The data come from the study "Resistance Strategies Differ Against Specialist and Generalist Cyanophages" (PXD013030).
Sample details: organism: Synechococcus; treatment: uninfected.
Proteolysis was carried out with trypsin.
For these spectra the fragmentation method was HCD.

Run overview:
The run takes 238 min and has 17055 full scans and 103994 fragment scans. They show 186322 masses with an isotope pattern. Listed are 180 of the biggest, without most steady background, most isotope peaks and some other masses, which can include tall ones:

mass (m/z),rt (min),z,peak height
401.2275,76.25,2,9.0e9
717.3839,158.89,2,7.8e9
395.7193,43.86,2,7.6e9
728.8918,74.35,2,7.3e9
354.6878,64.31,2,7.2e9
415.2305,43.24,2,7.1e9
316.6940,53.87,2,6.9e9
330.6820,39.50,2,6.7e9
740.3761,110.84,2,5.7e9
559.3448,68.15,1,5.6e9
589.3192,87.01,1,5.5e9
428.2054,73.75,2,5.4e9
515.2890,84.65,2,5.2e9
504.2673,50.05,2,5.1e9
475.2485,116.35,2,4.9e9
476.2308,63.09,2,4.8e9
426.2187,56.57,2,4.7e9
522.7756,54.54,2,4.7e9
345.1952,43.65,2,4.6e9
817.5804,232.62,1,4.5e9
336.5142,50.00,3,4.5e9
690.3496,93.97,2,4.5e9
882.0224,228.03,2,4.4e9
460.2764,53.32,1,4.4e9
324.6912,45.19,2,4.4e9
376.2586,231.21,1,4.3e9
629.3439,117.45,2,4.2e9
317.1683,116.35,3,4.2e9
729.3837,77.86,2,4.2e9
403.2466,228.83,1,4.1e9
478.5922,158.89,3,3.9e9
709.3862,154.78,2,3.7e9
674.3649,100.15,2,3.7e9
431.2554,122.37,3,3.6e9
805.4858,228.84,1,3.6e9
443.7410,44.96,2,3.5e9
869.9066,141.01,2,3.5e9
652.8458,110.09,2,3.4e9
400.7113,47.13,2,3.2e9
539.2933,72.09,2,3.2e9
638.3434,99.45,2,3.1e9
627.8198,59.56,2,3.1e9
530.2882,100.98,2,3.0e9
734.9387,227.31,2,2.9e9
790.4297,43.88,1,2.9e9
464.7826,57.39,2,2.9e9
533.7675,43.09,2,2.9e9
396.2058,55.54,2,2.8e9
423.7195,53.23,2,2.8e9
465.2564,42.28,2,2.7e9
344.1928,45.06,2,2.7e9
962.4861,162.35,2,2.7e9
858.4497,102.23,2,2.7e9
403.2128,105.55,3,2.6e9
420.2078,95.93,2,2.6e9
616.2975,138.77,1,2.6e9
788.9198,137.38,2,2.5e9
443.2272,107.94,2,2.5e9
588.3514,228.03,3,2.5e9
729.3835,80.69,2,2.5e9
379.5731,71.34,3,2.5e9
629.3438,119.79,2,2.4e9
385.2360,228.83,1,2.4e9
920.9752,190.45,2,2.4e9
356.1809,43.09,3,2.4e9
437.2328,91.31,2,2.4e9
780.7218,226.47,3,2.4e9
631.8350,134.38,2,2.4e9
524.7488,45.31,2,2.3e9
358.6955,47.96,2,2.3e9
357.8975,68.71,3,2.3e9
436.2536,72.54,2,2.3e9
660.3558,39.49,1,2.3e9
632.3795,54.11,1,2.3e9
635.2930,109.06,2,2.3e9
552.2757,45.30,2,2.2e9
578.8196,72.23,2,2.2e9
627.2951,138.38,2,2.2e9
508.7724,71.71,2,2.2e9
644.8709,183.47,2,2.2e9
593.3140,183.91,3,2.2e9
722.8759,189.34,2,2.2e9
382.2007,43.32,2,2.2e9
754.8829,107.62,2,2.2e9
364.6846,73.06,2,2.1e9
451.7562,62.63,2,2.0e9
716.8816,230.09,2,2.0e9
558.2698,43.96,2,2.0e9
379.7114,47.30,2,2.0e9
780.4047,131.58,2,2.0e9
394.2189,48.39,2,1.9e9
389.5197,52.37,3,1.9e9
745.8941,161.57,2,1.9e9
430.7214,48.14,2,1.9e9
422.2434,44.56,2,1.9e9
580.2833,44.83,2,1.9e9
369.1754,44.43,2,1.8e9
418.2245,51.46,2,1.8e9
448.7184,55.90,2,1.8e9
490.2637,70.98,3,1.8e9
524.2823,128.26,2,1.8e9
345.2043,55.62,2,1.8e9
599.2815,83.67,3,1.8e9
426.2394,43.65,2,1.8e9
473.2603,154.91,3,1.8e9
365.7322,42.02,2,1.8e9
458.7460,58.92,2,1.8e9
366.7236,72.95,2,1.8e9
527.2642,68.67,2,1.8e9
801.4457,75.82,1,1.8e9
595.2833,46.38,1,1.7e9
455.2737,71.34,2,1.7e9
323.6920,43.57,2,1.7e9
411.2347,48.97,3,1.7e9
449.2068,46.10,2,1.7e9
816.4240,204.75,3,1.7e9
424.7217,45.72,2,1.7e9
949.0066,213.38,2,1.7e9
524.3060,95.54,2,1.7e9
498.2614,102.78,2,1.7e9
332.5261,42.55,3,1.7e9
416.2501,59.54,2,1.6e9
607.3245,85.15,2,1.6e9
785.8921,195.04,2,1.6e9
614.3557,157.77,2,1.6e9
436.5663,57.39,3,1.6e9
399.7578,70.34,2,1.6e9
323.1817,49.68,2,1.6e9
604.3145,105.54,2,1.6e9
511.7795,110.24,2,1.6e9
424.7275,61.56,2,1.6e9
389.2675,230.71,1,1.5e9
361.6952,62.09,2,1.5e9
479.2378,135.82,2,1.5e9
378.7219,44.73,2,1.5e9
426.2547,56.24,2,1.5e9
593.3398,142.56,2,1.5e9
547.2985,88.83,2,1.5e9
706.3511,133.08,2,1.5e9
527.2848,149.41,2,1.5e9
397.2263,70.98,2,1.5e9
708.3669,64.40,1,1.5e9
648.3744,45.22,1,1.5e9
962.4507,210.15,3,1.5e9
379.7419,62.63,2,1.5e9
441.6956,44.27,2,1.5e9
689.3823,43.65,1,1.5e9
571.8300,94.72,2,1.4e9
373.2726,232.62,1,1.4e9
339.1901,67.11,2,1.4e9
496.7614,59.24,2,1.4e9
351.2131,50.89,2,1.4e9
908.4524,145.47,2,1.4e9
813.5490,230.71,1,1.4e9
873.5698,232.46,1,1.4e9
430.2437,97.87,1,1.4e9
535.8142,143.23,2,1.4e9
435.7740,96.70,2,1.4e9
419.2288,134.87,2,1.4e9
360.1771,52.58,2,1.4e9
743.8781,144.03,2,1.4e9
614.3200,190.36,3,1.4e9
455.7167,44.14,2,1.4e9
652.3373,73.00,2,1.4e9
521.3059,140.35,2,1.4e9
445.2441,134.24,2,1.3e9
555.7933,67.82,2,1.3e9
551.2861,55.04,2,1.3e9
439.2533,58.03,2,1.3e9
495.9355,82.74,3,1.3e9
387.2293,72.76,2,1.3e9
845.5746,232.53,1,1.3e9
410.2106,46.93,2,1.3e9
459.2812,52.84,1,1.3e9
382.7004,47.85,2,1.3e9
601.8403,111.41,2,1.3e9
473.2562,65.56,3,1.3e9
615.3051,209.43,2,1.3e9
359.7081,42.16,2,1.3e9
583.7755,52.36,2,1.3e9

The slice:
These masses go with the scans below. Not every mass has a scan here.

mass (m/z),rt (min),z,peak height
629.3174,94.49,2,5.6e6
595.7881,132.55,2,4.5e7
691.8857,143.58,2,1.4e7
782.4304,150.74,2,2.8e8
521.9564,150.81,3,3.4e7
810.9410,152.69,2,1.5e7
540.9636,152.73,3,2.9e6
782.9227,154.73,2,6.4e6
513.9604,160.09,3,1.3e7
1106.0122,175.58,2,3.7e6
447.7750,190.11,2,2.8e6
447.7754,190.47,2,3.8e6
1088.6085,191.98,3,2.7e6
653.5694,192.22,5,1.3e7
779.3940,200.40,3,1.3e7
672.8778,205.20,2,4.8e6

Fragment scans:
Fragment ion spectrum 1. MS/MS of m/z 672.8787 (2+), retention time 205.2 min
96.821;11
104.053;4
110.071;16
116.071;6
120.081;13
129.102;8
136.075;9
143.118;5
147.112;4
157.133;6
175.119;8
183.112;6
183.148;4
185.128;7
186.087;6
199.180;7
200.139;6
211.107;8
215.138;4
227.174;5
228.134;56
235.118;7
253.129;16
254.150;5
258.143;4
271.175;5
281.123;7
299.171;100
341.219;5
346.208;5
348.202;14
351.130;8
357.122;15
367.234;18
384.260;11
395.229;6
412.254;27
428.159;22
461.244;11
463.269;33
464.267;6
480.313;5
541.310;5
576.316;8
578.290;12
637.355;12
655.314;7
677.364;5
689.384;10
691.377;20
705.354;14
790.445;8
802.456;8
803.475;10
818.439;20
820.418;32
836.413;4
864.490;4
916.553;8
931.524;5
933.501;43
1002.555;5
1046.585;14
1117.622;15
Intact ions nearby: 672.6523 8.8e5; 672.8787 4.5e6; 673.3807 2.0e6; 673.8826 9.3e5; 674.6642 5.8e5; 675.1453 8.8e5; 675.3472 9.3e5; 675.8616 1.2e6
Candidate: INALLELDPLHP (prob. 0.99)
Annotated peaks: {"imm H": 110.071, "y1": 116.071, "internal AL-CO": 157.133, "internal AL": 185.128, "internal NA": 186.087, "internal LL-CO": 199.180, "a2": 200.139, "b2-NH3": 211.107, "internal LL": 227.174, "b2": 228.134, "y2-H2O": 235.118, "y2": 253.129, "a3": 271.175, "b3": 299.171, "y3-H2O": 348.202, "a4": 384.260, "b4-NH3": 395.229, "b4": 412.254, "y4": 463.269, "y5": 578.290, "b6-NH3": 637.355, "y6": 691.377, "y7": 820.418, "y8": 933.501, "y9": 1046.585, "y10": 1117.622}

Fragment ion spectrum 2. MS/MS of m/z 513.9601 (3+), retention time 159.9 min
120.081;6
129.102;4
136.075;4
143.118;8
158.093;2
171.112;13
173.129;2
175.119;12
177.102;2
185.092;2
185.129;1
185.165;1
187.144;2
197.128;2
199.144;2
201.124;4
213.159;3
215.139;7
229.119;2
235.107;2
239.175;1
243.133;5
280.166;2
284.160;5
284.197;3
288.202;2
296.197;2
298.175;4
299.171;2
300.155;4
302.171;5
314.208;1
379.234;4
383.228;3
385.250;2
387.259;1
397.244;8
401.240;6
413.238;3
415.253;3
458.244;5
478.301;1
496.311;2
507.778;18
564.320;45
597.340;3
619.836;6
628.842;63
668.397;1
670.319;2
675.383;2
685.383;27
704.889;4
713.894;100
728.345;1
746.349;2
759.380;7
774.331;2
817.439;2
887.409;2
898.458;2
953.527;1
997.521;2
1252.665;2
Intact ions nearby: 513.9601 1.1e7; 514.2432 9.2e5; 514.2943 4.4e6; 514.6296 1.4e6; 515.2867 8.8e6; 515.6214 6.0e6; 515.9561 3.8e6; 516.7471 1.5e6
Candidate: LGLELVRPNLMER (prob. 0.99)
Annotated peaks: {"a2": 143.118, "y1-NH3": 158.093, "b2": 171.112, "y1": 175.119, "internal LV-CO": 185.165, "internal LV": 213.159, "internal LE-CO": 215.139, "internal LE": 243.133, "b3": 284.197, "internal GLE": 300.155, "b4": 413.238, "y7++": 458.244, "y8++": 507.778, "y9++": 564.320, "y10-H2O++": 619.836, "y10++": 628.842, "y11++": 685.383, "y12-H2O++": 704.889, "y12++": 713.894, "y6": 759.380, "y7-NH3": 898.458, "y8-NH3": 997.521}

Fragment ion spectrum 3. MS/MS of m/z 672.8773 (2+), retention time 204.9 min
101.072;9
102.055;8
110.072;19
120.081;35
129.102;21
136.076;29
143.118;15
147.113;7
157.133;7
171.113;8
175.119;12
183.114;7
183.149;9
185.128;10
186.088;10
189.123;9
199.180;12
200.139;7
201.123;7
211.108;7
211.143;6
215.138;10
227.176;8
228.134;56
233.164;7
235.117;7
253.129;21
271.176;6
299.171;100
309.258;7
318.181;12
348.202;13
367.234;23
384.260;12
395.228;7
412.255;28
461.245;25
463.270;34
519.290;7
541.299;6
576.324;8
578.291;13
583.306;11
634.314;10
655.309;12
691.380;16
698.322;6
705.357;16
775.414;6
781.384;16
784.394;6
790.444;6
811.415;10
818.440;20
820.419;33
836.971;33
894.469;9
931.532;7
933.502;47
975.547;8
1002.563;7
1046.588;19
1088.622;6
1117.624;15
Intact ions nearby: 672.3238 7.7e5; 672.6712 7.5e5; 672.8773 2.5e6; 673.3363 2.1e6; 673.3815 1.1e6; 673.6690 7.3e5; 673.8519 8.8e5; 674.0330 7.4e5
Same precursor as scan 1 and at about the same time. The peaks in common include scan 1's y2, y4, y5, y6, y7, y8, y9 and y10.
Candidate: INALLELDPLHP (prob. 0.99)
Annotated peaks: {"imm E": 102.055, "imm H": 110.072, "internal AL-CO": 157.133, "internal PL-CO": 183.149, "internal AL": 185.128, "internal NA": 186.088, "internal LL-CO": 199.180, "a2": 200.139, "b2-NH3": 211.108, "internal PL": 211.143, "internal LL": 227.176, "b2": 228.134, "y2-H2O": 235.117, "y2": 253.129, "a3": 271.176, "b3": 299.171, "y3-H2O": 348.202, "a4": 384.260, "b4-NH3": 395.228, "b4": 412.255, "y4": 463.270, "y5": 578.291, "y6": 691.380, "y7": 820.419, "y8": 933.502, "y9": 1046.588, "y10": 1117.624}

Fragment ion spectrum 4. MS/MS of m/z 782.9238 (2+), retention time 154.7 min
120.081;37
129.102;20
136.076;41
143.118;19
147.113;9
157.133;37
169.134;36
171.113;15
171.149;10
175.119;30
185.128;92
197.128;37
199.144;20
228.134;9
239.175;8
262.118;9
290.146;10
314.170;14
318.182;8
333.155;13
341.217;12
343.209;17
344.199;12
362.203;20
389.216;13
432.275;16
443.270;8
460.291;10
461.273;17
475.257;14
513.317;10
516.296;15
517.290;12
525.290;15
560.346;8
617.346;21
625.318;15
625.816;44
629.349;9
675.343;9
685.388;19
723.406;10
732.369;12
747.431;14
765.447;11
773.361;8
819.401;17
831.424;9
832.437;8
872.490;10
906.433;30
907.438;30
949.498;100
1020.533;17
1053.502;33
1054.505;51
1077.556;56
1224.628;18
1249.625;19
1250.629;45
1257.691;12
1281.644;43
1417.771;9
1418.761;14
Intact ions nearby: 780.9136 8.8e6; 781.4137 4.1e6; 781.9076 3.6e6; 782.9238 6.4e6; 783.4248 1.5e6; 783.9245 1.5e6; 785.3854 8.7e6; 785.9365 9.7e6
Candidate: LAVGFGAPQ(deam)YVVSQK (prob. 0.98)
Annotated peaks: {"imm F": 120.081, "y1-H2O": 129.102, "imm Y": 136.076, "internal AV-CO": 143.118, "y1": 147.113, "a2": 157.133, "internal AV": 171.113, "internal VV-CO": 171.149, "b2": 185.128, "internal VV": 199.144, "internal AVG": 228.134, "internal GFG": 262.118, "internal GFGA": 333.155, "b4": 341.217, "y3-H2O": 344.199, "y3": 362.203, "y4": 461.273, "y8++": 475.257, "y5": 560.346, "y6": 723.406, "y8": 949.498, "y9": 1020.533, "y10": 1077.556, "y11": 1224.628, "y12": 1281.644}

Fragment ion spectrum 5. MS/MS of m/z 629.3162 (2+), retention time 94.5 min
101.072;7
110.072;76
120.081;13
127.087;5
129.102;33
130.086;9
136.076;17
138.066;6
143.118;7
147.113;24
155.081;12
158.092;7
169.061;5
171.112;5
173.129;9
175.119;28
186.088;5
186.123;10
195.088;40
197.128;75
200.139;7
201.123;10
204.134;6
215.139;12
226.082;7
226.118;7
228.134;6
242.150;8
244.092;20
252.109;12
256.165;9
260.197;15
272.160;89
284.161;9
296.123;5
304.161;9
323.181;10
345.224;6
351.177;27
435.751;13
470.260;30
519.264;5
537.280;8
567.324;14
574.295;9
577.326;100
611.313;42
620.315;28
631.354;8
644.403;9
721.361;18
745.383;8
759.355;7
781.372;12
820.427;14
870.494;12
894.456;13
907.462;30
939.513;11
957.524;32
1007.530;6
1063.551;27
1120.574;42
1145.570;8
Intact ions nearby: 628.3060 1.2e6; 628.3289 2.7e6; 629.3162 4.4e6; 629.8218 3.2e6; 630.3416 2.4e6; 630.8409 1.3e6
Candidate: HGGVSVFGGVGER (prob. 0.90)
Annotated peaks: {"imm H": 110.072, "imm F": 120.081, "y1-NH3": 158.092, "y1": 175.119, "b2": 195.088, "b3": 252.109, "y2": 304.161, "a4": 323.181, "b4": 351.177, "b6-H2O": 519.264, "b6": 537.280, "y6": 574.295, "p-H2O++": 620.315, "y7": 721.361, "y8": 820.427, "y9": 907.462, "y11": 1063.551, "y12": 1120.574}

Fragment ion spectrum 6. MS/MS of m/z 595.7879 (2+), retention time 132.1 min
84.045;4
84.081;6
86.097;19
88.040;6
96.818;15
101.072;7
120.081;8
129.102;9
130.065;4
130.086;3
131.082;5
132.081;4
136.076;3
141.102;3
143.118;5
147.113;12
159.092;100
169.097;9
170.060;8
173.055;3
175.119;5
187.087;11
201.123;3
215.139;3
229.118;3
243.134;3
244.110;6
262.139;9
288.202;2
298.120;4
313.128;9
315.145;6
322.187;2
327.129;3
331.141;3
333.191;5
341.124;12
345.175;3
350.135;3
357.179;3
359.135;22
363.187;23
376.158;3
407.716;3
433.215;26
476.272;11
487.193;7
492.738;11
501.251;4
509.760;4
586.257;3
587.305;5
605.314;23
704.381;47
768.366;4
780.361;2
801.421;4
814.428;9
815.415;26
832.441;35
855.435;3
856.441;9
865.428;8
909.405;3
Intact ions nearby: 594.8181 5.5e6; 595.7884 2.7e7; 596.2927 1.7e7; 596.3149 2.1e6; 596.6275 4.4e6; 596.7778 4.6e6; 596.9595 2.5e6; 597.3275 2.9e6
Candidate: DGWQVEITDK (prob. 0.99)
Annotated peaks: {"imm E-H2O": 84.045, "imm K-NH3": 84.081, "imm L/I": 86.097, "a1": 88.040, "imm Q": 101.072, "y1-H2O": 129.102, "y1-NH3": 130.086, "y1": 147.113, "imm W": 159.092, "b2": 173.055, "internal VE-CO": 201.123, "internal IT": 215.139, "internal VE": 229.118, "internal EI": 243.134, "internal GW": 244.110, "y2": 262.139, "internal WQ": 315.145, "a3": 331.141, "b3-H2O": 341.124, "y3-H2O": 345.175, "internal QVE": 357.179, "b3": 359.135, "y3": 363.187, "y7-H2O++": 407.716, "y4": 476.272, "b4": 487.193, "y8-NH3++": 501.251, "y8++": 509.760, "b5": 586.257, "y5-H2O": 587.305, "y5": 605.314, "y6": 704.381, "y7-H2O": 814.428, "y7-NH3": 815.415, "y7": 832.441}

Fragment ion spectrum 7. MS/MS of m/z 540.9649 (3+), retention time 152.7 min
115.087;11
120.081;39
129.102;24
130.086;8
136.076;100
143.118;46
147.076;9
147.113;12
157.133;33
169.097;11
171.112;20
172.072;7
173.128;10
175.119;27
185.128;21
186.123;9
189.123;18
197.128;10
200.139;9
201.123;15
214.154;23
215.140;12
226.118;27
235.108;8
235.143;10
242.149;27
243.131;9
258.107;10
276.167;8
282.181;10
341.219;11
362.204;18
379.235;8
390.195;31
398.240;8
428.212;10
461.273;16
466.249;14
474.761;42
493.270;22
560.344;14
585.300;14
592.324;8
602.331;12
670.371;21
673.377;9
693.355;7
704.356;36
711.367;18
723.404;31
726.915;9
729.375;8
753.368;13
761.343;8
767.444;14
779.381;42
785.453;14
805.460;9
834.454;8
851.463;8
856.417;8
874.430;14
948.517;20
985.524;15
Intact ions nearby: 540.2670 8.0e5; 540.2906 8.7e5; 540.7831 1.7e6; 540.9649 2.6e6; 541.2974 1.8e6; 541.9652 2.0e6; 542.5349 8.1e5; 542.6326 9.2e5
Against scan 4, the neutral mass is about 56.04 Da heavier. Recurring here: that scan's y1, y3, y4, y5 and y6.
Candidate: (cam)-LAVGFGAPQYVVSQK (prob. 0.85)
Annotated peaks: {"imm F": 120.081, "y1-H2O": 129.102, "y1-NH3": 130.086, "imm Y": 136.076, "a1": 143.118, "y1": 147.113, "internal AP": 169.097, "b1": 171.112, "a2": 214.154, "internal PQ": 226.118, "b2": 242.149, "b3": 341.219, "y3": 362.204, "b4": 398.240, "y4": 461.273, "y8-NH3++": 466.249, "y8++": 474.761, "y5": 560.344, "b6": 602.331, "y6": 723.404, "y7": 851.463, "y8": 948.517}

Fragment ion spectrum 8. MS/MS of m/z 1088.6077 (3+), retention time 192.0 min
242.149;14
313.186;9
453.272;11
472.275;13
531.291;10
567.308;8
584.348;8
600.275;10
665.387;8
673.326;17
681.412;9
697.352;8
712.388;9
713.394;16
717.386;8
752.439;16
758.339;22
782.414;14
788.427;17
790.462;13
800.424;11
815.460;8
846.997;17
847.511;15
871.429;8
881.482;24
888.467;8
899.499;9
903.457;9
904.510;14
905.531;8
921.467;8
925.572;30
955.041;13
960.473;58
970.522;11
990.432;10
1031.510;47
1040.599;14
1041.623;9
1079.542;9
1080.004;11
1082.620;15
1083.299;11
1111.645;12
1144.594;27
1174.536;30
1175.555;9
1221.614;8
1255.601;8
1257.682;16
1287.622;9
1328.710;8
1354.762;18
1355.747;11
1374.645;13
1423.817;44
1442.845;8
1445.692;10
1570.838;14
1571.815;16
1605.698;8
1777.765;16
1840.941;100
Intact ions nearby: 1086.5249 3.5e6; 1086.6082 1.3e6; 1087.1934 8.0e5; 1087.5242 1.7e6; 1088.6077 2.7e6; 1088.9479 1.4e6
Candidate: RPALKPQPEAAAVIHLDTPVLNEAELAAISK selected as M+1 (prob. 0.35); RPALKPQPEAAAVIHLDTPVLN(deam)EAELAAISK (prob. 0.10)
Annotated peaks (first sequence): {"y5-NH3": 472.275, "b13++": 665.387, "b15++": 790.462, "b16++": 846.997, "b17++": 904.510, "b18++": 955.041, "p-NH3+++": 1082.620, "y12": 1257.682, "y13": 1354.762, "b14": 1442.845, "y15": 1570.838}

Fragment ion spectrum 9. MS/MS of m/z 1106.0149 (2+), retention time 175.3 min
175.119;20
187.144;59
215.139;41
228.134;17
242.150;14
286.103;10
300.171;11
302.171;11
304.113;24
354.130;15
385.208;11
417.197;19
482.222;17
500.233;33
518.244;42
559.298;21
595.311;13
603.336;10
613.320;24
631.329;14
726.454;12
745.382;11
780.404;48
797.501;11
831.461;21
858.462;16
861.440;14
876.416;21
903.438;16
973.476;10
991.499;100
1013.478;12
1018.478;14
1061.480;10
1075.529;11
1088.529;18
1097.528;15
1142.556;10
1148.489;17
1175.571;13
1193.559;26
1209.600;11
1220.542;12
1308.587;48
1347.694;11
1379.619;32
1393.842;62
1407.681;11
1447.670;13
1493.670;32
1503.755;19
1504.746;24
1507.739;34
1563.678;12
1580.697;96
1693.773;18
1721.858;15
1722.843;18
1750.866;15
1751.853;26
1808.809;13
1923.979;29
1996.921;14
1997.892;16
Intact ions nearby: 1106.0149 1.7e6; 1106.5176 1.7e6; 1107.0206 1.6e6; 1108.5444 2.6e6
Candidate: TISTDISNADSDPNPHIWLD (prob. 0.99)
Annotated peaks: {"a2": 187.144, "b2": 215.139, "internal STD-H2O": 286.103, "internal IW": 300.171, "b3": 302.171, "internal STD": 304.113, "b4-H2O": 385.208, "internal ISTD": 417.197, "b5-H2O": 500.233, "b5": 518.244, "internal PNPHI": 559.298, "a6": 603.336, "b6-H2O": 613.320, "b6": 631.329, "internal PNPHIW": 745.382, "y6": 780.404, "b9": 903.438, "y8": 991.499, "y10": 1193.559, "y11": 1308.587, "y12": 1379.619, "y13": 1493.670, "y14-NH3": 1563.678, "y14": 1580.697, "y15": 1693.773, "y16": 1808.809}

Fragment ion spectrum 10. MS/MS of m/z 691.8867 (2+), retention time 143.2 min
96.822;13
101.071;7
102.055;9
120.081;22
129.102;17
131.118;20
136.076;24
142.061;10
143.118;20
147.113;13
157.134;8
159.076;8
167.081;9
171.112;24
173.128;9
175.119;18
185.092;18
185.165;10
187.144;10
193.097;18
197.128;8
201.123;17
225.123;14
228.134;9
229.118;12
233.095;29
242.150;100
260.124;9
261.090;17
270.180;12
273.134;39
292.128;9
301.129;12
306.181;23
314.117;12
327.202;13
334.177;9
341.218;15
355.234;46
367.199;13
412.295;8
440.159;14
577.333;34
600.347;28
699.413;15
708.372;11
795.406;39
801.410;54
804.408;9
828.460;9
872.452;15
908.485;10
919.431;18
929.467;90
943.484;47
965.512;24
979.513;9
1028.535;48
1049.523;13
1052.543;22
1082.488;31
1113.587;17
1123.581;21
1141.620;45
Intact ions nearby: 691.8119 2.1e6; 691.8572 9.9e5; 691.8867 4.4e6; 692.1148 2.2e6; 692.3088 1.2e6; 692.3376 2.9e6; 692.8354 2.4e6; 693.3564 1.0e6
Candidate: LQLVGAPELEGTR (prob. 0.99)
Annotated peaks: {"imm Q": 101.071, "imm E": 102.055, "y1": 175.119, "b2-NH3": 225.123, "internal VGA": 228.134, "b2": 242.150, "internal LVG": 270.180, "internal QLV": 341.218, "b3": 355.234, "y7": 801.410, "y8": 872.452, "y9": 929.467, "y10": 1028.535, "y11": 1141.620}
Likely co-fragmented peptide: EMASGLSMPIGYK (2+), giving y1 147.113, b2 261.090, y3 367.199, y5 577.333, y6 708.372, y7 795.406, y8 908.485, y9 965.512, y10 1052.543, y11 1123.581

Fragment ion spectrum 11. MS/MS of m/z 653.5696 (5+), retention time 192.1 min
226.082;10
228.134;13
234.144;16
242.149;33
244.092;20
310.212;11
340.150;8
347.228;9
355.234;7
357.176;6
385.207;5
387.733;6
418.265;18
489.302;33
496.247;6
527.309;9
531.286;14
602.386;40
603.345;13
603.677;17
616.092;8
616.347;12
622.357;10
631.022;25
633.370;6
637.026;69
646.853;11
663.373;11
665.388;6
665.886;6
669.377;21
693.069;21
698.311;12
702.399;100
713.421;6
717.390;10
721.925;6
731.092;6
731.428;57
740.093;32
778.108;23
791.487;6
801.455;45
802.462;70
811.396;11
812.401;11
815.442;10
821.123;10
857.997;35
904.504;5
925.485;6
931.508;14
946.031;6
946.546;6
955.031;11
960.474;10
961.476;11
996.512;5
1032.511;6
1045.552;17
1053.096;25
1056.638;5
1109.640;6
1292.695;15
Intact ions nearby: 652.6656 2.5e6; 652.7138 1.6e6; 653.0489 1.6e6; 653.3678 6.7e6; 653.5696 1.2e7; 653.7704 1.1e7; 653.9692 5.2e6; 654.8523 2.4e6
Candidate: RPALKPQPEAAAVIHLDTPVLNEAELAAISK selected as M+1 (prob. 0.99)
Annotated peaks: {"internal NE-H2O": 226.082, "internal LN": 228.134, "y2": 234.144, "internal AAV": 242.149, "internal NE": 244.092, "internal PVL": 310.212, "y3": 347.228, "internal AAVI": 355.234, "internal LNE": 357.176, "internal AELA": 385.207, "b7-NH3++": 387.733, "y4": 418.265, "y5": 489.302, "b15+++": 527.309, "y6": 602.386, "b17+++": 603.345, "b17+++ 13C": 603.677, "b18+++": 637.026, "b13++": 665.388, "b13++ 13C": 665.886, "b19+++": 669.377, "b20+++": 702.399, "y7-H2O": 713.421, "b14++": 721.925, "y7": 731.428, "b21+++": 740.093, "b22+++": 778.108, "b7": 791.487, "y8": 802.462, "b23+++": 821.123, "b17++": 904.504, "y9": 931.508, "b18-H2O++": 946.031, "b18++": 955.031, "y10": 1045.552, "b20++": 1053.096, "b21++": 1109.640}

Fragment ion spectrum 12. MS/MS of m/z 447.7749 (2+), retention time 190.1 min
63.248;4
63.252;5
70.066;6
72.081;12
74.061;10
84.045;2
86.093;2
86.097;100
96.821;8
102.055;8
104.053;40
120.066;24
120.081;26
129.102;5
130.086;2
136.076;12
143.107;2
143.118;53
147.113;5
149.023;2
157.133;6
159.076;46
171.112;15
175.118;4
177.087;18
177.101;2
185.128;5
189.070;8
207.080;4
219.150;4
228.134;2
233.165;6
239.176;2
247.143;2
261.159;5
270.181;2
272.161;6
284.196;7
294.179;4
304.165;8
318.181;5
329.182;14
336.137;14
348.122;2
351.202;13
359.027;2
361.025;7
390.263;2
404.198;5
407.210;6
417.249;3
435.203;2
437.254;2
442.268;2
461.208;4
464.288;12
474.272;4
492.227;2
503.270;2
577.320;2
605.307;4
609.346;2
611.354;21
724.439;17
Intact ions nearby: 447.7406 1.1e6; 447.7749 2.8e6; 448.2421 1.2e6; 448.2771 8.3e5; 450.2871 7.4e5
Candidate: GLIFLGFK (prob. 0.99)
Annotated peaks: {"imm L/I": 86.097, "imm F": 120.081, "y1-H2O": 129.102, "y1-NH3": 130.086, "a2": 143.118, "y1": 147.113, "b2": 171.112, "internal IF-CO": 233.165, "internal IF": 261.159, "b3": 284.196, "y2": 294.179, "internal FLG": 318.181, "y3": 351.202, "y4": 464.288, "y5": 611.354, "y6": 724.439}

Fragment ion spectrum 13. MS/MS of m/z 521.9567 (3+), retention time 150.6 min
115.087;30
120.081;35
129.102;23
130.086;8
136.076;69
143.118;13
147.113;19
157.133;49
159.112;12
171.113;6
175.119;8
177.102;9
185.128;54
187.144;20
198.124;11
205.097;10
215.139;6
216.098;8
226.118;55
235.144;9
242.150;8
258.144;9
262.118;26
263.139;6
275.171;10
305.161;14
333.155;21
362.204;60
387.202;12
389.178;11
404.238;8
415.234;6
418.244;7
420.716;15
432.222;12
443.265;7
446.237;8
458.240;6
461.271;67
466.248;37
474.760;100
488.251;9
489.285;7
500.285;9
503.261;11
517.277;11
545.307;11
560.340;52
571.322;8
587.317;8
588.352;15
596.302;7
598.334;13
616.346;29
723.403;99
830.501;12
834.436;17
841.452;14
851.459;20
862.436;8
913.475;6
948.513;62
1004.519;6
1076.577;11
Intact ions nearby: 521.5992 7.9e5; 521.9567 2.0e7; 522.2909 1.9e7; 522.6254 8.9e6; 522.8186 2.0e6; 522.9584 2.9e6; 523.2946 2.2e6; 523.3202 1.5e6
Compared with scan 7, the neutral mass is about 57.02 Da lighter. Recurring here: scan 7's y1, y3, y4, y5, y6, y7, y8 and y8++. Shifted by that mass: that scan's b2 to 185.128, b6 to 545.307.
Candidate: LAVGFGAPQYVVSQK (prob. 0.99)
Annotated peaks: {"imm F": 120.081, "y1-H2O": 129.102, "y1-NH3": 130.086, "imm Y": 136.076, "internal AV-CO": 143.118, "y1": 147.113, "a2": 157.133, "internal AV": 171.113, "internal GF-CO": 177.102, "b2": 185.128, "internal PQ-CO": 198.124, "internal GF": 205.097, "internal SQ": 216.098, "internal PQ": 226.118, "internal YV-CO": 235.144, "y2-NH3": 258.144, "internal GFG": 262.118, "internal YV": 263.139, "y2": 275.171, "internal GFGA": 333.155, "y3": 362.204, "internal PQY": 389.178, "y4-H2O": 443.265, "y4": 461.271, "y8-NH3++": 466.248, "y8++": 474.760, "internal PQYV": 488.251, "b6": 545.307, "y5": 560.340, "internal PQYVV": 587.317, "a7": 588.352, "b7-H2O": 598.334, "b7": 616.346, "y6": 723.403, "y7-NH3": 834.436, "b9": 841.452, "y7": 851.459, "y8": 948.513, "b10": 1004.519, "y10": 1076.577}

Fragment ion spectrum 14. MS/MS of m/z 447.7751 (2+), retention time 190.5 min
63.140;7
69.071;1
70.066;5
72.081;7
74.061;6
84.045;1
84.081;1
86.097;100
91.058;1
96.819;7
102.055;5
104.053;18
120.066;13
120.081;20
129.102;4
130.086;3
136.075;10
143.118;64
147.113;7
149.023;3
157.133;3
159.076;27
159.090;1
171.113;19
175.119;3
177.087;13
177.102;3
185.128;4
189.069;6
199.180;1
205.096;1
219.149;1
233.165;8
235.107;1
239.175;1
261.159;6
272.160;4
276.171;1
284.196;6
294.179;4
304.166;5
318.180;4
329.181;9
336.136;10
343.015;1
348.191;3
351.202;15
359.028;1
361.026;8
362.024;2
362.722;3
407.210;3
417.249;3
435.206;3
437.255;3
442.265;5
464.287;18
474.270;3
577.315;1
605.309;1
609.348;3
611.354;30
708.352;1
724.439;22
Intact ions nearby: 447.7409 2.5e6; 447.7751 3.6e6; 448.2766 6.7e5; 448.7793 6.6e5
Same precursor as scan 12 and at about the same time. Recurring here: that scan's b2, b3, y1, y2, y3, y4, y5 and y6.
Candidate: GLIFLGFK (prob. 0.99)
Annotated peaks: {"imm K-NH3": 84.081, "imm L/I": 86.097, "imm F": 120.081, "y1-H2O": 129.102, "y1-NH3": 130.086, "a2": 143.118, "y1": 147.113, "b2": 171.113, "internal GF-CO": 177.102, "internal GF": 205.096, "internal IF-CO": 233.165, "internal IF": 261.159, "y2-H2O": 276.171, "b3": 284.196, "y2": 294.179, "internal FLG": 318.180, "y3": 351.202, "y6++": 362.722, "y4": 464.287, "y5": 611.354, "y6": 724.439}

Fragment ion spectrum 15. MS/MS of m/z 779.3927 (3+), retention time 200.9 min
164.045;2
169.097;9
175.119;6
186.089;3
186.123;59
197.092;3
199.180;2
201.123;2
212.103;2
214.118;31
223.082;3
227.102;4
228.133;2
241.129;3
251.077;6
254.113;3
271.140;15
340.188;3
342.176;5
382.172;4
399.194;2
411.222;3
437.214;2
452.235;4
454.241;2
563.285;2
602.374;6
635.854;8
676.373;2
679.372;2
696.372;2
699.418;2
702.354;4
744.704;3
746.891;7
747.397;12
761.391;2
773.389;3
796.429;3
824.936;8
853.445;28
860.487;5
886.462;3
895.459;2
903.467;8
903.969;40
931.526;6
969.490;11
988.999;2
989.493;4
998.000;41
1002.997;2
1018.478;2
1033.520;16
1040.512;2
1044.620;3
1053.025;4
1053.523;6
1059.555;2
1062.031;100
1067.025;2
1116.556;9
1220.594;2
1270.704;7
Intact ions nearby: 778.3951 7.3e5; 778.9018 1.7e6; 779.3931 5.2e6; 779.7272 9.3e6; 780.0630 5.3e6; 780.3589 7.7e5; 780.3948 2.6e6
Candidate: NVGAGMTGGVTFLLDEGDRVTAR (prob. 0.99)
Annotated peaks: {"y1": 175.119, "internal GAG": 186.089, "a2": 186.123, "b2-NH3": 197.092, "internal VT": 201.123, "b2": 214.118, "internal VGA": 228.133, "b3-NH3": 254.113, "b3": 271.140, "b4": 342.176, "b5-NH3": 382.172, "b5": 399.194, "y8++": 452.235, "y5": 602.374, "y12++": 696.372, "y13++": 746.891, "p-H2O+++": 773.389, "y14++": 796.429, "y15++": 824.936, "y16++": 853.445, "y17-NH3++": 895.459, "y8": 903.467, "y17++": 903.969, "y18++": 969.490, "y19-H2O++": 988.999, "y19-NH3++": 989.493, "y19++": 998.000, "y20++": 1033.520, "y21-H2O++": 1053.025, "y21-NH3++": 1053.523, "y21++": 1062.031}

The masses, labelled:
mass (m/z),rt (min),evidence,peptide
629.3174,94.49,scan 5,HGGVSVFGGVGER
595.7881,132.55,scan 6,DGWQVEITDK
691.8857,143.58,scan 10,LQLVGAPELEGTR
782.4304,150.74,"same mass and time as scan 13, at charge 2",LAVGFGAPQYVVSQK
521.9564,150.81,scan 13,LAVGFGAPQYVVSQK
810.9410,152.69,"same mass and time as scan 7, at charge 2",(cam)-LAVGFGAPQYVVSQK
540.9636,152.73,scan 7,(cam)-LAVGFGAPQYVVSQK
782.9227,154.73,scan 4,LAVGFGAPQ(deam)YVVSQK
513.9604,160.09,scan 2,LGLELVRPNLMER
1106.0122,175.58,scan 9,TISTDISNADSDPNPHIWLD
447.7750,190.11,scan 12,GLIFLGFK
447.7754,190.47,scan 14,GLIFLGFK
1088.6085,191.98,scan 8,RPALKPQPEAAAVIHLDTPVLNEAELAAISK selected as M+1 (only a guess)
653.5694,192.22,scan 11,RPALKPQPEAAAVIHLDTPVLNEAELAAISK selected as M+1
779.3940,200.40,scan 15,NVGAGMTGGVTFLLDEGDRVTAR
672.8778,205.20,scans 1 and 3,INALLELDPLHP